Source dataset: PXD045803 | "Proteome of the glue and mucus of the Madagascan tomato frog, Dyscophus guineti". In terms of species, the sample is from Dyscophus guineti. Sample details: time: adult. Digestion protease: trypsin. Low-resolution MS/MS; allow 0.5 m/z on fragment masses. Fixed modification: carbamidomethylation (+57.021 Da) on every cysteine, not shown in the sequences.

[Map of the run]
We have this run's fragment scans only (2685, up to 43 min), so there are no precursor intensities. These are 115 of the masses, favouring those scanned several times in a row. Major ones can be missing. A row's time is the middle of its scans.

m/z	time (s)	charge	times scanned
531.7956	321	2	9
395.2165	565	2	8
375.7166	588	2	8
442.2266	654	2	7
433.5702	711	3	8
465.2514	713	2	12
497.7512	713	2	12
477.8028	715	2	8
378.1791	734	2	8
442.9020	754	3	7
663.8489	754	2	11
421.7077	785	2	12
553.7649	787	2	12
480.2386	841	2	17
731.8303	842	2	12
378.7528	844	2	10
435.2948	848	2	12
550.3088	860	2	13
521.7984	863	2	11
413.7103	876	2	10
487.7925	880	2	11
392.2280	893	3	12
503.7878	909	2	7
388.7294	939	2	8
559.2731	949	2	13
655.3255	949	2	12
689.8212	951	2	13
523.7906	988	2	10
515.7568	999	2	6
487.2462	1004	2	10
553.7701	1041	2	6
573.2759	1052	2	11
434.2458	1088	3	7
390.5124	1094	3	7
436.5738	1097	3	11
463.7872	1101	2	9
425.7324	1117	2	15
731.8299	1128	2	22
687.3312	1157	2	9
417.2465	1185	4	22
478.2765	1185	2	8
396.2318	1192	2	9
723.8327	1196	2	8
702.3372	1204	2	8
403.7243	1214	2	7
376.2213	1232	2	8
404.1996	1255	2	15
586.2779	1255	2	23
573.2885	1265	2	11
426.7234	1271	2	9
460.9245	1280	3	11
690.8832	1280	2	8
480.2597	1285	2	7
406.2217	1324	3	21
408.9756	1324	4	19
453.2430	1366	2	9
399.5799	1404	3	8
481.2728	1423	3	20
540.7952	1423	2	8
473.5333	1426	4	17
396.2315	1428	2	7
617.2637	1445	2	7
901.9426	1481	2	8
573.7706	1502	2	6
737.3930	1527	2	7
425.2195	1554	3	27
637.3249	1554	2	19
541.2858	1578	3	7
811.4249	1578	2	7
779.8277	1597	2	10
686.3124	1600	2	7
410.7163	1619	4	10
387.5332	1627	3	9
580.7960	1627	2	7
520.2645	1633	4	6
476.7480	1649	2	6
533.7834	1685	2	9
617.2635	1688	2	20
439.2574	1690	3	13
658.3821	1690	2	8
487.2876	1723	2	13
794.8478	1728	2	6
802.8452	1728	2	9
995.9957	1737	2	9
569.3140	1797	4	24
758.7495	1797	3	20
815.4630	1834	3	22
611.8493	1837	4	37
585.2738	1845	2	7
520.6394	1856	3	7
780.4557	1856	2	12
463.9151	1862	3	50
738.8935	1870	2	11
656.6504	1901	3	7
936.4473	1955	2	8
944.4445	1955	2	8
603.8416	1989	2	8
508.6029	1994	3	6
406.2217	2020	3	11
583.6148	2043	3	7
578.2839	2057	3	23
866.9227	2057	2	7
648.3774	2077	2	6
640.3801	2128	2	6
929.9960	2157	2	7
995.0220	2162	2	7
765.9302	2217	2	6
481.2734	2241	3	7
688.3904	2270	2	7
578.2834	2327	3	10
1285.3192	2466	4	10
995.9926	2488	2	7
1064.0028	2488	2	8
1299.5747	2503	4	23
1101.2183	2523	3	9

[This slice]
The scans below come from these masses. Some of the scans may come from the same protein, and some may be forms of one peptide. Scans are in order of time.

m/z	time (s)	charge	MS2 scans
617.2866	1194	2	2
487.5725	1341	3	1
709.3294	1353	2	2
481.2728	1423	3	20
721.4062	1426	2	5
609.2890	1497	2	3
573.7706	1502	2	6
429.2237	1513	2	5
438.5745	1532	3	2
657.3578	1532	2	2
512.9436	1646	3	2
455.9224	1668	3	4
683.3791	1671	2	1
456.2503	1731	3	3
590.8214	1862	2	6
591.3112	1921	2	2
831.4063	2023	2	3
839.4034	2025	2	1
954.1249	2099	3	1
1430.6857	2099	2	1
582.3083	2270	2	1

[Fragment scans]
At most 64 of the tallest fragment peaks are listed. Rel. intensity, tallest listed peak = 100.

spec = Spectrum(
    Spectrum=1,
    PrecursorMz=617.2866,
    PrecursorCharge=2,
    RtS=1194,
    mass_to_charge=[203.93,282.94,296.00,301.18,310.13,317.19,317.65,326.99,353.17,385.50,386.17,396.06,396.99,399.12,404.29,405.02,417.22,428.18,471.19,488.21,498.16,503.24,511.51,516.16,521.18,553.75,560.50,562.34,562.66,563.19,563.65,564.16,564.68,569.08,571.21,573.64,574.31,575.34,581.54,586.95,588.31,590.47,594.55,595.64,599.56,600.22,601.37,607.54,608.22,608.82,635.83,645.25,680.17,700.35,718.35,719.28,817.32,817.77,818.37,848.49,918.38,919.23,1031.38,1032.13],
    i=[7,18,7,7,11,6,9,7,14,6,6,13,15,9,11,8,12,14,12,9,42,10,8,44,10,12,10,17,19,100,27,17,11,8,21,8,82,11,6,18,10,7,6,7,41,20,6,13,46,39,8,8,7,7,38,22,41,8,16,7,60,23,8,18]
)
Interpreted peaks: 310.13 y2; 399.12 b4-H2O; 417.22 b4; 488.21 a5; 498.16 b5-H2O; 516.16 b5 or y9++; 571.21 y5; 573.64 y10++; 608.22 precursor-H2O++; 645.25 b6-H2O; 700.35 y6-H2O; 718.35 y6; 719.28 y6 13C; 817.32 y7; 918.38 y8; 919.23 y8 13C; 1031.38 y9
Candidate peptides: {"SDITVM(ox)SSSYK": "almost certain"}
From: PRIT domain-containing protein (A0AAU7BBB6, Dyscophus guineti)

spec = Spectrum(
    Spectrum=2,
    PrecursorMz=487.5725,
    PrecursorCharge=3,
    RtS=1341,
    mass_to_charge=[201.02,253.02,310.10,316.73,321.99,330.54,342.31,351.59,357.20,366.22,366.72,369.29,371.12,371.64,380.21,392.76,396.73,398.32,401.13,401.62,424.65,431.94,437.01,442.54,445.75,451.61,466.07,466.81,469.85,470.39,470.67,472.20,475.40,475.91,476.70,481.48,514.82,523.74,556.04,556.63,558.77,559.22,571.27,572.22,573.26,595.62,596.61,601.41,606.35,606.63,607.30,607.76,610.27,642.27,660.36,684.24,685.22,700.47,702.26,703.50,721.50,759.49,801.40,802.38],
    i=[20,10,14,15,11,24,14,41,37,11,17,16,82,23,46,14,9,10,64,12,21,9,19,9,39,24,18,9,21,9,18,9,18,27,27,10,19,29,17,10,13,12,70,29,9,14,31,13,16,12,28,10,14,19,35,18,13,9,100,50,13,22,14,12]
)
Interpreted peaks: 310.10 y2; 351.59 y6++; 380.21 b7++; 401.13 y7++; 445.75 b8++; 559.22 b5; 571.27 y5; 572.22 y5 13C; 660.36 b6; 702.26 y6; 759.49 b7; 801.40 y7
Candidate peptides: {"SRSDITVMSSSYK": "almost certain"}
From: PRIT domain-containing protein (A0AAU7BBB6, Dyscophus guineti)

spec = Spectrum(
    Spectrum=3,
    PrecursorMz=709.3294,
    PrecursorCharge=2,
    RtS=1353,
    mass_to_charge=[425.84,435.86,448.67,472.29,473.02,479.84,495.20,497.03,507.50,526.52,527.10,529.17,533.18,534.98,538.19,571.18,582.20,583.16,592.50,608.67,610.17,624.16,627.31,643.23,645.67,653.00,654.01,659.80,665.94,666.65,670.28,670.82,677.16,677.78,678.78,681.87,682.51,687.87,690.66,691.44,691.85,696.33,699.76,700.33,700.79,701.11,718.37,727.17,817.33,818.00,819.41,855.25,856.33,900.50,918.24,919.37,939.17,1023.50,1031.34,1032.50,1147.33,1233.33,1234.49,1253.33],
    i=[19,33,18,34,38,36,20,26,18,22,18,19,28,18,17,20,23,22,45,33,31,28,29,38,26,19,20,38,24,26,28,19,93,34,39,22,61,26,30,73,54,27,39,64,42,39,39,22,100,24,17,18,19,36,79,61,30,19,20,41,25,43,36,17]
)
Compared with scan 1, the neutral mass is about 184.09 Da heavier. Recurring here: that scan's y5, y6, y7, y8 and y9. Moved by the same mass, divided by the ion's charge: that scan's y10++ to 665.94 (y12++ here).
Interpreted peaks: 571.18 y5; 665.94 y12++; 718.37 y6; 817.33 y7; 918.24 y8; 1031.34 y9; 1233.33 y11; 1234.49 y11 13C
Candidate peptides: {"SPSDITVM(ox)SSSYK": "almost certain"}
From: PRIT domain-containing protein (A0AAU7BBB6, Dyscophus guineti)

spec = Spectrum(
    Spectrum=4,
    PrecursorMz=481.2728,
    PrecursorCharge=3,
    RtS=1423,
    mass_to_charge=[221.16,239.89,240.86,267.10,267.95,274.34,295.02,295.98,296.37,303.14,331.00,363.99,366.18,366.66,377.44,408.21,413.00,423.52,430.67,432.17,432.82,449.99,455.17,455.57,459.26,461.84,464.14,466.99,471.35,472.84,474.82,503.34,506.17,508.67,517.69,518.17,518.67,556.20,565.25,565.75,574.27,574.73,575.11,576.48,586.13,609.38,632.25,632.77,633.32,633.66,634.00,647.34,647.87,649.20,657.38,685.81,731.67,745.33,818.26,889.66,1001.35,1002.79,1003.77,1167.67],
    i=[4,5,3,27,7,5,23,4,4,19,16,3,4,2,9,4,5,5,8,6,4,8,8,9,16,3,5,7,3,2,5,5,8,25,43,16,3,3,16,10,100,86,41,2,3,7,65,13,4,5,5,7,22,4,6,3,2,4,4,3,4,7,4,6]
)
Interpreted peaks: 267.10 a2; 295.02 b2; 366.18 y6++; 377.44 y10-H2O+++; 408.21 b3; 517.69 y9++; 565.25 y10-H2O++; 574.27 y10++; 647.87 y11++; 731.67 y6; 1167.67 b10
Candidate peptides: {"FFITSDKTNLKK": "almost certain"}
From: PRIT domain-containing protein (A0AAU7BBB6, Dyscophus guineti)

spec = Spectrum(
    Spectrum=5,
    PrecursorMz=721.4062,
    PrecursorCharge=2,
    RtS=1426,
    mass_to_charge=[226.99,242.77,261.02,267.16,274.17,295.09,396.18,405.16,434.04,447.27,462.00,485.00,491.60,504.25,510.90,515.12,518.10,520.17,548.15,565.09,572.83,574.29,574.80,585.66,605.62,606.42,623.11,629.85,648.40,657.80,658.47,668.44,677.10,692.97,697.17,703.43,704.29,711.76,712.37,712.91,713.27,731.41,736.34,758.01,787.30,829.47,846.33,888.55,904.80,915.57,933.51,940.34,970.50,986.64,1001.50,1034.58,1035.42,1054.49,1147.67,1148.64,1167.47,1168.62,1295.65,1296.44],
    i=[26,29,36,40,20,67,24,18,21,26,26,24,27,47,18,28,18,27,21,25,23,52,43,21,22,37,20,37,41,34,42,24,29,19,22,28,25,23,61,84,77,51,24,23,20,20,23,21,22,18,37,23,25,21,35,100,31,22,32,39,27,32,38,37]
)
The same neutral mass as scan 4, in a different charge state and at about the same time. The peaks in common include scan 4's b2, b10, y6 and y10++.
Interpreted peaks: 267.16 a2; 295.09 b2; 574.29 y10++; 712.37 precursor-H2O++; 731.41 y6; 829.47 y7-NH3; 846.33 y7; 933.51 y8; 940.34 b8; 1034.58 y9; 1035.42 y9 13C; 1054.49 b9; 1147.67 y10; 1167.47 b10; 1295.65 b11
Candidate peptides: {"FFITSDKTNLKK": "almost certain"}
From: PRIT domain-containing protein (A0AAU7BBB6, Dyscophus guineti)

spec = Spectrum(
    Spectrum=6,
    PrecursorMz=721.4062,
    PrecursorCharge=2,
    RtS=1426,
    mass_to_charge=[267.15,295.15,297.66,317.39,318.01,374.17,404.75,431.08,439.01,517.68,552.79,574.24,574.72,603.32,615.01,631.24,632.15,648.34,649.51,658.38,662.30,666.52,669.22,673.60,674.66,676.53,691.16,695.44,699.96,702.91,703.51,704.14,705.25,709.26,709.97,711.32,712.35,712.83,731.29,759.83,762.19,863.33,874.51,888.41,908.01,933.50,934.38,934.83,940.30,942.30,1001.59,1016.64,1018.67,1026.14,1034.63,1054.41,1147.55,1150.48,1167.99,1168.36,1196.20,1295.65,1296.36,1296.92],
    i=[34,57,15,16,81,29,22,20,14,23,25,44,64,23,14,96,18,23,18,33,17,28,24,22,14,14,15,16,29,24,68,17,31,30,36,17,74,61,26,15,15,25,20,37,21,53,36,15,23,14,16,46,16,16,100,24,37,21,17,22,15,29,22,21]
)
The same precursor as scan 5 and at about the same time. Shared peaks include that scan's b8, b9, b11, y6, y8, y9, y10 and y10++.
Interpreted peaks: 267.15 a2; 295.15 b2; 517.68 y9++; 574.72 y10++; 603.32 y5; 648.34 b11++ or y11++; 711.32 b6; 712.35 precursor-H2O++; 731.29 y6; 933.50 y8; 934.38 y8 13C; 940.30 b8; 1034.63 y9; 1054.41 b9; 1147.55 y10; 1150.48 b10-NH3; 1295.65 b11
Candidate peptides: {"FFITSDKTNLKK": "almost certain"}
From: PRIT domain-containing protein (A0AAU7BBB6, Dyscophus guineti)

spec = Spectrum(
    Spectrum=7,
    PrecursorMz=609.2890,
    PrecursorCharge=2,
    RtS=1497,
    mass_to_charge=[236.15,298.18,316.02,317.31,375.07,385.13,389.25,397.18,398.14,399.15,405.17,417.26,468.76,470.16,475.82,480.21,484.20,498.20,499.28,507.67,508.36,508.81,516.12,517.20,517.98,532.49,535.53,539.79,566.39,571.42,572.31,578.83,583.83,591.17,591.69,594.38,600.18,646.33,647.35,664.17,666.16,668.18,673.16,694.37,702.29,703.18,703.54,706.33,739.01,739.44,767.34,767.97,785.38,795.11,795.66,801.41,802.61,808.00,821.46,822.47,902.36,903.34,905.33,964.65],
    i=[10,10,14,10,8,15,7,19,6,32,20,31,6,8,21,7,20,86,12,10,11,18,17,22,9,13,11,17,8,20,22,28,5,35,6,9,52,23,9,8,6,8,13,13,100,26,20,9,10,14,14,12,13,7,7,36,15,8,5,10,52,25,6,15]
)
Compared with scan 1, this peptide measures about 16.00 Da lighter. The peaks in common include scan 1's b4. Moved by the same mass: that scan's y6 to 702.29, y7 to 801.41, y8 to 902.36.
Interpreted peaks: 298.18 b3-H2O; 316.02 b3; 389.25 a4; 397.18 y3; 398.14 y3 13C; 399.15 b4-H2O; 417.26 b4; 484.20 y4; 498.20 b5-H2O; 499.28 b5-H2O 13C; 508.36 y9++; 516.12 b5; 600.18 precursor-H2O++; 702.29 y6; 703.18 y6 13C; 706.33 a7; 801.41 y7; 802.61 y7 13C; 821.46 b8; 902.36 y8; 903.34 y8 13C
Candidate peptides: {"SDITVMSSSYK": "almost certain"}
From: PRIT domain-containing protein (A0AAU7BBB6, Dyscophus guineti)

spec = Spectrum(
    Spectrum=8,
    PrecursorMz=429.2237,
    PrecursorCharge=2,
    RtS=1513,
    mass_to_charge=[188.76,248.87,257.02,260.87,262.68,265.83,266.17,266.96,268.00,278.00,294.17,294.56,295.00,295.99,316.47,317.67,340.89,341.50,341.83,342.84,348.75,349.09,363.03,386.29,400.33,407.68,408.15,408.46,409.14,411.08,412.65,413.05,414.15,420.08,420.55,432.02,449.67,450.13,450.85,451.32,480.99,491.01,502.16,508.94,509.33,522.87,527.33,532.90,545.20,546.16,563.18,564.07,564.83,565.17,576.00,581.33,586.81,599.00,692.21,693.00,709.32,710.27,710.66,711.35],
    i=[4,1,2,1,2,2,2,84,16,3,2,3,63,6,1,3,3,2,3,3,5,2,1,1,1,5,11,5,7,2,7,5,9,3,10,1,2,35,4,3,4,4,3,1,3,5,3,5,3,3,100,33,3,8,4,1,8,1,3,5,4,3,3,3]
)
Against scan 5, the neutral mass is about 584.37 Da lighter. Recurring here: scan 5's b2. Shifted by that mass: that scan's y8 to 349.09 (y3 here), y9 to 450.13 (y4 here), y10 to 563.18 (y5 here).
Interpreted peaks: 266.96 a2; 295.00 b2; 349.09 y3; 408.15 b3; 450.13 y4; 509.33 b4; 545.20 y5-H2O; 563.18 y5; 564.07 y5 13C
Candidate peptides: {"FFITSDK": "almost certain"}
From: PRIT domain-containing protein (A0AAU7BBB6, Dyscophus guineti)

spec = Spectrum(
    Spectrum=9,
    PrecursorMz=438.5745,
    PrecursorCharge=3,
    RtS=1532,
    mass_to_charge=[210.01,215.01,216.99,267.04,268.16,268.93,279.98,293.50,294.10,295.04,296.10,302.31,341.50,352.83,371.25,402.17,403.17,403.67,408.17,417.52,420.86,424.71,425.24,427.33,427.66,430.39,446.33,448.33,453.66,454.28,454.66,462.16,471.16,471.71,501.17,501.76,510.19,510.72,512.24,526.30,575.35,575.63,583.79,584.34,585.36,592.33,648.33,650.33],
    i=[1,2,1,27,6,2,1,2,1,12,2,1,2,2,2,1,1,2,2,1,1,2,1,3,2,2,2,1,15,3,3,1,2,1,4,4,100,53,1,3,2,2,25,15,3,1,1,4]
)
Compared with scan 4, this peptide measures about 128.09 Da lighter. Recurring here: that scan's b2. Moved by the same mass, divided by the ion's charge: that scan's y9++ to 453.66 (y8++ here), y10++ to 510.19 (y9++ here), y11++ to 583.79 (y10++ here).
Interpreted peaks: 267.04 a2; 295.04 b2; 453.66 y8++; 510.19 y9++; 583.79 y10++
Candidate peptides: {"FFITSDKTNLK": "almost certain"}
From: PRIT domain-containing protein (A0AAU7BBB6, Dyscophus guineti)

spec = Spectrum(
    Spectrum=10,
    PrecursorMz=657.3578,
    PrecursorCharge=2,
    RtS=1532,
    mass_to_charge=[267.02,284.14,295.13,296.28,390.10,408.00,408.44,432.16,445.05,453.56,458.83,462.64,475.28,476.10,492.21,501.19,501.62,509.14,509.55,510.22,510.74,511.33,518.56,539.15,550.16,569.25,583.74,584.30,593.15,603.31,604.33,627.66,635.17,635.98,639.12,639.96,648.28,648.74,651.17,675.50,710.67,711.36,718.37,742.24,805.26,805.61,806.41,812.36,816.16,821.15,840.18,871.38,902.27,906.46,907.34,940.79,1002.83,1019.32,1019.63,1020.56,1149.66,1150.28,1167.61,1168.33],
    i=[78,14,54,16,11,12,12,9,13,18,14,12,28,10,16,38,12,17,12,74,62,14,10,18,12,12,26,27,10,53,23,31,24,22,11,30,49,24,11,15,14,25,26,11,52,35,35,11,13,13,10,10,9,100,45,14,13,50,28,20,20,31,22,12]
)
Relative to scan 4, the neutral mass is about 128.10 Da lighter. Recurring here: scan 4's b2 and b10. Moved by the same mass, divided by the ion's charge: that scan's y6 to 603.31 (y5 here), y10++ to 510.22 (y9++ here).
Interpreted peaks: 267.02 a2; 295.13 b2; 390.10 b3-H2O; 475.28 y4; 476.10 y4 13C; 509.14 b4; 510.22 y9++; 584.30 b10++ or y10++; 603.31 y5; 604.33 y5 13C; 648.28 precursor-H2O++; 711.36 b6; 718.37 y6; 805.26 y7; 906.46 y8; 907.34 y8 13C; 1019.63 y9; 1020.56 y9 13C; 1149.66 b10-H2O or y10-NH3; 1167.61 b10
Candidate peptides: {"FFITSDKTNLK": "almost certain"}
From: PRIT domain-containing protein (A0AAU7BBB6, Dyscophus guineti)

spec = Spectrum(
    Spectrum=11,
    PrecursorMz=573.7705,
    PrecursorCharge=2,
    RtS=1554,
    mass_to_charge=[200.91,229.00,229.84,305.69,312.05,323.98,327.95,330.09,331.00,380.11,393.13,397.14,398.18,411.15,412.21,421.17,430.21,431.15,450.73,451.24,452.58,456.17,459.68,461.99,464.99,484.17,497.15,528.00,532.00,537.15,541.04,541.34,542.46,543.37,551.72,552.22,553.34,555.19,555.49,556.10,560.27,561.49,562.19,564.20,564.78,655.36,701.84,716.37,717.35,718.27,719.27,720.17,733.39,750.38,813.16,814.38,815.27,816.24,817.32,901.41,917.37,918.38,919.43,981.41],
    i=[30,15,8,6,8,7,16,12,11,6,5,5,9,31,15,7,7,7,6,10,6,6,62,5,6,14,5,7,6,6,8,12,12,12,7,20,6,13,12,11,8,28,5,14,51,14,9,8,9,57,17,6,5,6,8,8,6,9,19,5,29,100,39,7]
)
Compared with scan 1, this peptide measures about 87.03 Da lighter. The peaks in common include scan 1's y6, y7 and y8. Moved by the same mass: that scan's b4 to 330.09 (b3 here), y5 to 484.17 (y4 here).
Interpreted peaks: 200.91 a2; 229.00 b2; 312.05 b3-H2O; 330.09 b3; 380.11 y3-NH3; 397.14 y3; 411.15 b4-H2O; 459.68 y8++; 484.17 y4; 564.78 precursor-H2O++; 718.27 y6; 719.27 y6 13C; 750.38 b7; 817.32 y7; 901.41 y8-NH3; 918.38 y8; 919.43 y8 13C
Candidate peptides: {"DITVM(ox)SSSYK": "almost certain"}
From: PRIT domain-containing protein (A0AAU7BBB6, Dyscophus guineti)

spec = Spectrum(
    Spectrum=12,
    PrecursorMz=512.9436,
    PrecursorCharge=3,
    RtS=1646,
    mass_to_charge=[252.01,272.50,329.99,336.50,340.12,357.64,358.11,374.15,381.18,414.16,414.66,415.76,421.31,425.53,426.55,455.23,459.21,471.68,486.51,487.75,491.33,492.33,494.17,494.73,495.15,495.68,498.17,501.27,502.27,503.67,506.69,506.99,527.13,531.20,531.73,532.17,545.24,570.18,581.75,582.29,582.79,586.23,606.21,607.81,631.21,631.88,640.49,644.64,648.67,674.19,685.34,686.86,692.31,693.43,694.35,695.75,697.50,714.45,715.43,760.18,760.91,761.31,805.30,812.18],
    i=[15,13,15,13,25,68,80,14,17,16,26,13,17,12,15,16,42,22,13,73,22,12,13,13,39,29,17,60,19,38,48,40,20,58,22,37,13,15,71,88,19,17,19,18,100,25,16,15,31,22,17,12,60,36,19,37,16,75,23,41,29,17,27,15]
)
Interpreted peaks: 357.64 y6++; 414.16 y7++; 487.75 y8++; 506.99 precursor-H2O+++; 531.20 y9++; 545.24 b5-H2O; 581.75 y10++ or b10++; 631.21 y11++; 695.75 b12++; 714.45 y6; 715.43 y6 13C
Candidate peptides: {"QFVTSFLPNKNNK": "almost certain"}
From: PRIT domain-containing protein (A0AAU7BBB6, Dyscophus guineti)

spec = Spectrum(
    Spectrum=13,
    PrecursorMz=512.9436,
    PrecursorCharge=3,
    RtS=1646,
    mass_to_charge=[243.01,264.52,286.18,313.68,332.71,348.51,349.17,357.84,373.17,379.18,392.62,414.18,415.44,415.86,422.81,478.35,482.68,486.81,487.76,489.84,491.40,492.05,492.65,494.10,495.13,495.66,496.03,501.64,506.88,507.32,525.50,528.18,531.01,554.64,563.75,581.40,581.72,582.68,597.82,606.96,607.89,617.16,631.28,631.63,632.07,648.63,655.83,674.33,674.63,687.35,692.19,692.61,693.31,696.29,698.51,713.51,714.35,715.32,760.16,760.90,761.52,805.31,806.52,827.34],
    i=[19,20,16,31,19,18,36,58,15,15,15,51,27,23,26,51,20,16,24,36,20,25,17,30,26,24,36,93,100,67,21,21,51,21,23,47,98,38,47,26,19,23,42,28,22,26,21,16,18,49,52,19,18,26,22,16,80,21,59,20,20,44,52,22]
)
The same precursor as scan 12 and at about the same time. Recurring here: scan 12's y6, y6++, y7++, y8++ and y11++.
Interpreted peaks: 357.84 y6++; 414.18 y7++; 487.76 y8++; 507.32 precursor-H2O+++; 581.72 y10++ or b10++; 617.16 y5; 631.28 y11++; 714.35 y6; 715.32 y6 13C; 827.34 y7
Candidate peptides: {"QFVTSFLPNKNNK": "almost certain"}
From: PRIT domain-containing protein (A0AAU7BBB6, Dyscophus guineti)

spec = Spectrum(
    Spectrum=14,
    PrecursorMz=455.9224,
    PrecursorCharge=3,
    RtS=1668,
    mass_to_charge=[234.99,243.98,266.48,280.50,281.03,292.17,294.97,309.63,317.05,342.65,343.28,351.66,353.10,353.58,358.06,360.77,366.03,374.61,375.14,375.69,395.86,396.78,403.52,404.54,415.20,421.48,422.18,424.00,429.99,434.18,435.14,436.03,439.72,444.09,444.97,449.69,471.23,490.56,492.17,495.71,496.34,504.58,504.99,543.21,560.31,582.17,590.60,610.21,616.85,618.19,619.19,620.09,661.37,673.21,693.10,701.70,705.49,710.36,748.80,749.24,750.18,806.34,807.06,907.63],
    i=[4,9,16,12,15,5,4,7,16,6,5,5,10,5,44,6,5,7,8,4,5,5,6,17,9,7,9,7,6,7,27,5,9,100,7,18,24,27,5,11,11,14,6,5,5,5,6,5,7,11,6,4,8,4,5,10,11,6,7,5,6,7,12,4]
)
Interpreted peaks: 243.98 y2-NH3; 281.03 b5++; 353.10 y6++; 358.06 y3; 374.61 b7++; 439.72 b8-NH3++ or b8-H2O++; 444.09 b4-NH3 or y8-H2O++; 471.23 y4; 495.71 b9-H2O++; 504.58 b9++; 560.31 b5; 618.19 y5; 619.19 y5 13C; 661.37 b6; 705.49 y6; 806.34 y7
Candidate peptides: {"GKQFVTSFLPNK": "almost certain"}
From: PRIT domain-containing protein (A0AAU7BBB6, Dyscophus guineti)

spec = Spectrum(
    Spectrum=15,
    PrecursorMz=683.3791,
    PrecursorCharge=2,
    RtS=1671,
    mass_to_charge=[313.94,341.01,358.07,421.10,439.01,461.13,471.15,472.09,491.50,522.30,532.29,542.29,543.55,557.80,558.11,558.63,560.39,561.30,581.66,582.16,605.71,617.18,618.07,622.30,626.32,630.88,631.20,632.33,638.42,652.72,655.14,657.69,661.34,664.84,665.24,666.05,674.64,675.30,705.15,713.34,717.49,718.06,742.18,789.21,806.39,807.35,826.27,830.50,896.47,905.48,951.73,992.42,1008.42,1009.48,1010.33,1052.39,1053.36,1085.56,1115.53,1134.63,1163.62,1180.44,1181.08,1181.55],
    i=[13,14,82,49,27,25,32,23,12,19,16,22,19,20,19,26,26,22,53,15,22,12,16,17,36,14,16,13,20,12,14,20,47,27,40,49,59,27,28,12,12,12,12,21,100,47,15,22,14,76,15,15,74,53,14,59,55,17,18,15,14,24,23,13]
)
The same neutral mass as scan 14, in a different charge state and at about the same time. Shared peaks include scan 14's b5, b6, y3, y4, y5, y6 and y7.
Interpreted peaks: 313.94 b3; 341.01 y3-NH3; 358.07 y3; 461.13 b4; 471.15 y4; 532.29 a5; 542.29 b5-H2O; 560.39 b5; 618.07 y5; 661.34 b6; 674.64 precursor-H2O++; 705.15 y6; 806.39 y7; 807.35 y7 13C; 905.48 y8; 1008.42 b9; 1009.48 b9 13C; 1052.39 y9; 1180.44 y10
Candidate peptides: {"GKQFVTSFLPNK": "almost certain"}
From: PRIT domain-containing protein (A0AAU7BBB6, Dyscophus guineti)

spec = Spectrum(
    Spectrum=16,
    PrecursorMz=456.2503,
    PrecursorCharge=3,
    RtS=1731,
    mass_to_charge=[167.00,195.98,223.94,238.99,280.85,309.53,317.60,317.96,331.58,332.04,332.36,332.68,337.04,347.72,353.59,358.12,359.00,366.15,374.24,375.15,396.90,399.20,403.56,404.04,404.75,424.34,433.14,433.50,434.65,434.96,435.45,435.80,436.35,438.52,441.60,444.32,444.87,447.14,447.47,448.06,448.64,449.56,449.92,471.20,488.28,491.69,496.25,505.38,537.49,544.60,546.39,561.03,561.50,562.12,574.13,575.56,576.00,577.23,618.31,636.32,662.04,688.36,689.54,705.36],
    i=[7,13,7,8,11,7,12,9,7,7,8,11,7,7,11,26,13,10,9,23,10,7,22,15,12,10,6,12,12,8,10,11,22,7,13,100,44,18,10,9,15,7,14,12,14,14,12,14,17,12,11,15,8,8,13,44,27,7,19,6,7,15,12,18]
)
Interpreted peaks: 331.58 b6++; 358.12 y3; 375.15 b7++; 444.32 y8-H2O++ or b4-H2O; 448.64 b8++; 471.20 y4; 505.38 b9++; 618.31 y5; 705.36 y6
Candidate peptides: {"GKQ(deam)FVTSFLPNK": "about even"}
From: PRIT domain-containing protein (A0AAU7BBB6, Dyscophus guineti), if the peptide is right

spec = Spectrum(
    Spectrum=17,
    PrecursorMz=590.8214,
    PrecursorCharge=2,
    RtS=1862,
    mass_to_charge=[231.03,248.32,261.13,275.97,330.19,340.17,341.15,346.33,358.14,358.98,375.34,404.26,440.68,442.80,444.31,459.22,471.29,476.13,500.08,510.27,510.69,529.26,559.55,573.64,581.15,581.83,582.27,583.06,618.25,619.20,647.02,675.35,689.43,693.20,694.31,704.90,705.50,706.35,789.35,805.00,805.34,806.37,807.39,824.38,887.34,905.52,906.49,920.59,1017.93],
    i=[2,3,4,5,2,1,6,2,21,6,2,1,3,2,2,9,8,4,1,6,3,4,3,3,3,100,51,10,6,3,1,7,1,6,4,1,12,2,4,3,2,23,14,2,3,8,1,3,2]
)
Relative to scan 15, the neutral mass is about 185.12 Da lighter. Recurring here: that scan's y4, y5, y6, y7 and y8. Shifted by that mass: scan 15's b4 to 275.97 (b2 here), b6 to 476.13 (b4 here).
Interpreted peaks: 261.13 y2; 275.97 b2; 341.15 y3-NH3; 358.14 y3 or b3-NH3; 459.22 b4-NH3; 471.29 y4; 476.13 b4; 581.83 precursor-H2O++; 618.25 y5; 693.20 b6-NH3; 705.50 y6; 706.35 y6 13C; 789.35 y7-NH3; 806.37 y7; 807.39 y7 13C; 887.34 y8-H2O; 905.52 y8; 906.49 y8 13C; 920.59 b8
Candidate peptides: {"QFVTSFLPNK": "almost certain"}
From: PRIT domain-containing protein (A0AAU7BBB6, Dyscophus guineti)

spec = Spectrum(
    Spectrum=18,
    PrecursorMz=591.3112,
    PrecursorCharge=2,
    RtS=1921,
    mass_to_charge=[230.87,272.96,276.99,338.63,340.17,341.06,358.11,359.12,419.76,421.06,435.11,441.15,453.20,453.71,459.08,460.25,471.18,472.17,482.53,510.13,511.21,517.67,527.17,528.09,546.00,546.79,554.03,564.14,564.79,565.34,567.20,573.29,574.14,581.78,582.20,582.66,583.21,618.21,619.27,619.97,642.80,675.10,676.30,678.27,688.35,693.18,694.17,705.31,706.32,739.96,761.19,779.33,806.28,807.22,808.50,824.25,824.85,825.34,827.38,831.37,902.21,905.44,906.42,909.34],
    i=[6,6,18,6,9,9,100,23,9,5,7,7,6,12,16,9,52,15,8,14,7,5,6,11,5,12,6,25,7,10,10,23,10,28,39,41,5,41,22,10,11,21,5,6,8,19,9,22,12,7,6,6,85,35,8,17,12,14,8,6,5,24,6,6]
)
Against scan 17, this peptide measures about 0.98 Da heavier. The peaks in common include that scan's y4, y5, y6, y7 and y8.
Interpreted peaks: 276.99 b2; 340.17 y3-H2O; 341.06 y3-NH3; 358.11 y3; 459.08 b4-H2O; 471.18 y4; 472.17 y4 13C; 564.14 b5; 582.66 precursor-H2O++; 618.21 y5; 619.27 y5 13C; 688.35 y6-NH3; 693.18 b6-H2O; 705.31 y6; 706.32 y6 13C; 806.28 y7; 807.22 y7 13C; 824.25 b7; 905.44 y8; 906.42 y8 13C
Candidate peptides: {"Q(deam)FVTSFLPNK": "highly likely"}
From: PRIT domain-containing protein (A0AAU7BBB6, Dyscophus guineti)

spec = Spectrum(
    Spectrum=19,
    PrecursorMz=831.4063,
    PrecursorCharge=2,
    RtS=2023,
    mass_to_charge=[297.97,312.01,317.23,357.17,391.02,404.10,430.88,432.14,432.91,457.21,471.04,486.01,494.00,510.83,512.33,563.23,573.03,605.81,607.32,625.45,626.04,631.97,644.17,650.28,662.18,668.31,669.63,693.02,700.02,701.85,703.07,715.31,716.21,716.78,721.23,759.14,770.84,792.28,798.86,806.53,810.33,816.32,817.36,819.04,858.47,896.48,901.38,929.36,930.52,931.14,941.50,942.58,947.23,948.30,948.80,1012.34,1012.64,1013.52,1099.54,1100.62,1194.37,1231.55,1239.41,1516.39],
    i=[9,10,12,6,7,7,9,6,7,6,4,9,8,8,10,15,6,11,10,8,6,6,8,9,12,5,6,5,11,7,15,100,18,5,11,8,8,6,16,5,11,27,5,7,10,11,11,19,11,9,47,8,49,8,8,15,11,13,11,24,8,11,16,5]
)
Interpreted peaks: 317.23 y3; 432.14 b5; 563.23 b6; 631.97 b7-H2O; 650.28 b7; 701.85 y14++; 703.07 b8-H2O; 715.31 y7; 716.21 y7 13C; 721.23 b8; 810.33 y8-H2O; 816.32 b9-H2O; 817.36 b9-H2O 13C; 929.36 b10-H2O; 930.52 b10-H2O 13C; 941.50 y9; 942.58 y9 13C; 947.23 b10; 948.30 b10 13C; 1012.34 y10; 1099.54 y11
Candidate peptides: {"GDSGDMSAILPVDSLGK": "almost certain"}
From: PRIT domain-containing protein (A0AAU7BBB6, Dyscophus guineti)

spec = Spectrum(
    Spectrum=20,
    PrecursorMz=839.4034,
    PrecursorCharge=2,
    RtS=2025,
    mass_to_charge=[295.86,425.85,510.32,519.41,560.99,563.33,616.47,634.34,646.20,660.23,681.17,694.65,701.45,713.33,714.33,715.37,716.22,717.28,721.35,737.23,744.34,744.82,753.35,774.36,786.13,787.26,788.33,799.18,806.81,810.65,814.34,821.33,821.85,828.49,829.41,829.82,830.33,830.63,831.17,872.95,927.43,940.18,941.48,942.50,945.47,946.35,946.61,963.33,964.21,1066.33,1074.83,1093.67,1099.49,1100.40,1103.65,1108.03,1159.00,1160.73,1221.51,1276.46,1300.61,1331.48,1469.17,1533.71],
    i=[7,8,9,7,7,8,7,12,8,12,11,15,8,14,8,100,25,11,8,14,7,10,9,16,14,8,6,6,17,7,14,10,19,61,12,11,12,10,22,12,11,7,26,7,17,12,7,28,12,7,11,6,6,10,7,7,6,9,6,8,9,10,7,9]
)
Relative to scan 19, the neutral mass is about 15.99 Da heavier. Recurring here: scan 19's y7, y9 and y11. Shifted by that mass: scan 19's b8 to 737.23, b10 to 963.33.
Interpreted peaks: 519.41 y5; 560.99 b6-H2O; 715.37 y7; 716.22 y7 13C; 737.23 b8; 744.34 y15-H2O++; 753.35 y15++; 828.49 y8; 829.41 y8 13C; 830.33 precursor-H2O++; 941.48 y9; 942.50 y9 13C; 945.47 b10-H2O; 946.35 b10-H2O 13C; 963.33 b10; 964.21 b10 13C; 1099.49 y11
Candidate peptides: {"GDSGDM(ox)SAILPVDSLGK": "almost certain"}
From: PRIT domain-containing protein (A0AAU7BBB6, Dyscophus guineti)

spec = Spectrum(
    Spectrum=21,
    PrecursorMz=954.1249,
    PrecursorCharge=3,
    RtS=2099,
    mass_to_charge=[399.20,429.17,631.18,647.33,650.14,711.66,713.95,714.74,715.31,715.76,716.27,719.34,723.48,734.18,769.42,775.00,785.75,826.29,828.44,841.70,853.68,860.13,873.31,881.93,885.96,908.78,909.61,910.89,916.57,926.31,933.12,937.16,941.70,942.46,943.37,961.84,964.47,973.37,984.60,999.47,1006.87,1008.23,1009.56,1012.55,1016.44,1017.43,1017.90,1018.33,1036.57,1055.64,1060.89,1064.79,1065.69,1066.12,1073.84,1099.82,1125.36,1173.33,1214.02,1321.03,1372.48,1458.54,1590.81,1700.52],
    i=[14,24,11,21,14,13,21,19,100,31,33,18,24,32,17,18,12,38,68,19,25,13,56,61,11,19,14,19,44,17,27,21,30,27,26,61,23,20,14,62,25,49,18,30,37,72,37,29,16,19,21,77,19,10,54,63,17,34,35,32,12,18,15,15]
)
Against scan 19, the neutral mass is about 1198.55 Da heavier. Shared peaks include that scan's y7, y9, y10 and y11.
Interpreted peaks: 399.20 b4-H2O; 647.33 b6; 715.31 y7; 734.18 b7; 828.44 y8; 941.70 y9; 1012.55 y10; 1017.43 b20++; 1073.84 b21++; 1099.82 y11; 1173.33 y23++; 1458.54 b14
Candidate peptides: {"SDITVMSSSYKGDSGDMSAILPVDSLGK": "highly likely"}
From: PRIT domain-containing protein (A0AAU7BBB6, Dyscophus guineti)

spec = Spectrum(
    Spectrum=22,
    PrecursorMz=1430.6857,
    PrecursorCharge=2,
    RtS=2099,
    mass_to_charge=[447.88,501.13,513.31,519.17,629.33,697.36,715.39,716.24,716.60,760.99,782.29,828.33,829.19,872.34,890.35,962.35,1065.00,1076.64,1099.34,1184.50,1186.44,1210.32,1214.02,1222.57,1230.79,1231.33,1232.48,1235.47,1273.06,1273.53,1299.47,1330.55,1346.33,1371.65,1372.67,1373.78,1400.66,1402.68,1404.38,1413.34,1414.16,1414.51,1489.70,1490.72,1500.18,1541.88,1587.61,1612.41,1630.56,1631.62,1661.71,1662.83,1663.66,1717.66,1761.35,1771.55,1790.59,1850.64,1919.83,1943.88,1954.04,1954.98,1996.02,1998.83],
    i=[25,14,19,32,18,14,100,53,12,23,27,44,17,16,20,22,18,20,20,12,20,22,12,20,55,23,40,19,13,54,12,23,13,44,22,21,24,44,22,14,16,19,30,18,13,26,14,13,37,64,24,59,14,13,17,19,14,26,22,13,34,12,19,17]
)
Compared with scan 19, the neutral mass is about 1198.56 Da heavier. The peaks in common include scan 19's y7. Moved by the same mass: scan 19's b5 to 1630.56 (b16 here), b8 to 1919.83 (b19 here).
Interpreted peaks: 501.13 y5-H2O; 519.17 y5; 629.33 b6-H2O; 697.36 y7-H2O; 715.39 y7; 716.24 y7 13C; 828.33 y8; 829.19 y8 13C; 890.35 b9-H2O; 1222.57 y24++; 1230.79 y12; 1273.53 y25++; 1371.65 b13; 1372.67 b13 13C; 1402.68 y14; 1489.70 y15; 1490.72 y15 13C; 1630.56 b16; 1661.71 y17; 1919.83 b19
Candidate peptides: {"SDITVMSSSYKGDSGDMSAILPVDSLGK": "highly likely"}
From: PRIT domain-containing protein (A0AAU7BBB6, Dyscophus guineti)

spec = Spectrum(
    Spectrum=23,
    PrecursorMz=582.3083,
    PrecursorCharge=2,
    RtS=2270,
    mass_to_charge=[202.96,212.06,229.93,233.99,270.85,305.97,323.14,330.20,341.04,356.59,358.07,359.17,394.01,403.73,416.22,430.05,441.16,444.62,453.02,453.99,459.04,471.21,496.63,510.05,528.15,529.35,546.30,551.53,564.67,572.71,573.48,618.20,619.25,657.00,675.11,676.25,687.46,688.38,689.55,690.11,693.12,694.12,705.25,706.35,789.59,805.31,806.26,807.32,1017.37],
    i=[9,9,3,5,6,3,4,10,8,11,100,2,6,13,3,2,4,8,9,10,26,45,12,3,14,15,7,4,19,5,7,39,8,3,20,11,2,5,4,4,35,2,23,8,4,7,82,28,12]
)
Relative to scan 17, the neutral mass is about 17.03 Da lighter. Recurring here: scan 17's y4, y5, y6 and y7. Moved by the same mass: scan 17's b4 to 459.04.
Interpreted peaks: 358.07 y3 or b3; 403.73 y7++; 441.16 b4-H2O; 453.02 y8++ or y4-H2O; 459.04 b4; 471.21 y4; 528.15 b5-H2O; 618.20 y5; 619.25 y5 13C; 675.11 b6-H2O; 676.25 b6-H2O 13C; 693.12 b6; 694.12 b6 13C; 705.25 y6; 706.35 y6 13C; 806.26 y7; 807.32 y7 13C; 1017.37 b9
Candidate peptides: {"(pyro)-QFVTSFLPNK": "almost certain"}
From: PRIT domain-containing protein (A0AAU7BBB6, Dyscophus guineti)

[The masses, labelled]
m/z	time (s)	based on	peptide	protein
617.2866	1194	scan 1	SDITVM(ox)SSSYK	PRIT domain-containing protein (A0AAU7BBB6)
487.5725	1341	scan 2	SRSDITVMSSSYK	PRIT domain-containing protein (A0AAU7BBB6)
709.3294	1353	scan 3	SPSDITVM(ox)SSSYK	PRIT domain-containing protein (A0AAU7BBB6)
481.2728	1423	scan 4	FFITSDKTNLKK	PRIT domain-containing protein (A0AAU7BBB6)
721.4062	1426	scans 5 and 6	FFITSDKTNLKK	PRIT domain-containing protein (A0AAU7BBB6)
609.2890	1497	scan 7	SDITVMSSSYK	PRIT domain-containing protein (A0AAU7BBB6)
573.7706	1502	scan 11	DITVM(ox)SSSYK	PRIT domain-containing protein (A0AAU7BBB6)
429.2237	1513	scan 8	FFITSDK	PRIT domain-containing protein (A0AAU7BBB6)
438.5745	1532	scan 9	FFITSDKTNLK	PRIT domain-containing protein (A0AAU7BBB6)
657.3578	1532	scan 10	FFITSDKTNLK	PRIT domain-containing protein (A0AAU7BBB6)
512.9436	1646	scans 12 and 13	QFVTSFLPNKNNK	PRIT domain-containing protein (A0AAU7BBB6)
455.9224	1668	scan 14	GKQFVTSFLPNK	PRIT domain-containing protein (A0AAU7BBB6)
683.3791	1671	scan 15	GKQFVTSFLPNK	PRIT domain-containing protein (A0AAU7BBB6)
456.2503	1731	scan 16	GKQ(deam)FVTSFLPNK (only a guess)	PRIT domain-containing protein (A0AAU7BBB6), if the peptide is right
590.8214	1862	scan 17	QFVTSFLPNK	PRIT domain-containing protein (A0AAU7BBB6)
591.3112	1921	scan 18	Q(deam)FVTSFLPNK	PRIT domain-containing protein (A0AAU7BBB6)
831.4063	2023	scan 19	GDSGDMSAILPVDSLGK	PRIT domain-containing protein (A0AAU7BBB6)
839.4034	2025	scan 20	GDSGDM(ox)SAILPVDSLGK	PRIT domain-containing protein (A0AAU7BBB6)
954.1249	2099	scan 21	SDITVMSSSYKGDSGDMSAILPVDSLGK	PRIT domain-containing protein (A0AAU7BBB6)
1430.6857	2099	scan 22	SDITVMSSSYKGDSGDMSAILPVDSLGK	PRIT domain-containing protein (A0AAU7BBB6)
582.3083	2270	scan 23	(pyro)-QFVTSFLPNK	PRIT domain-containing protein (A0AAU7BBB6)

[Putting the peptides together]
- Scans 1, 2, 3, 4, 5, 6, 7, 8, 9, 10, 11, 12, 13, 14, 15, 17, 18, 19, 20, 21, 22 and 23: 12 peptides of PRIT domain-containing protein (A0AAU7BBB6, Dyscophus guineti). These scans cover residues 1017-1029, 2004-2018, 2036-2047 and 2074-2103 of its 3243 residues. Scan 16 may belong here too.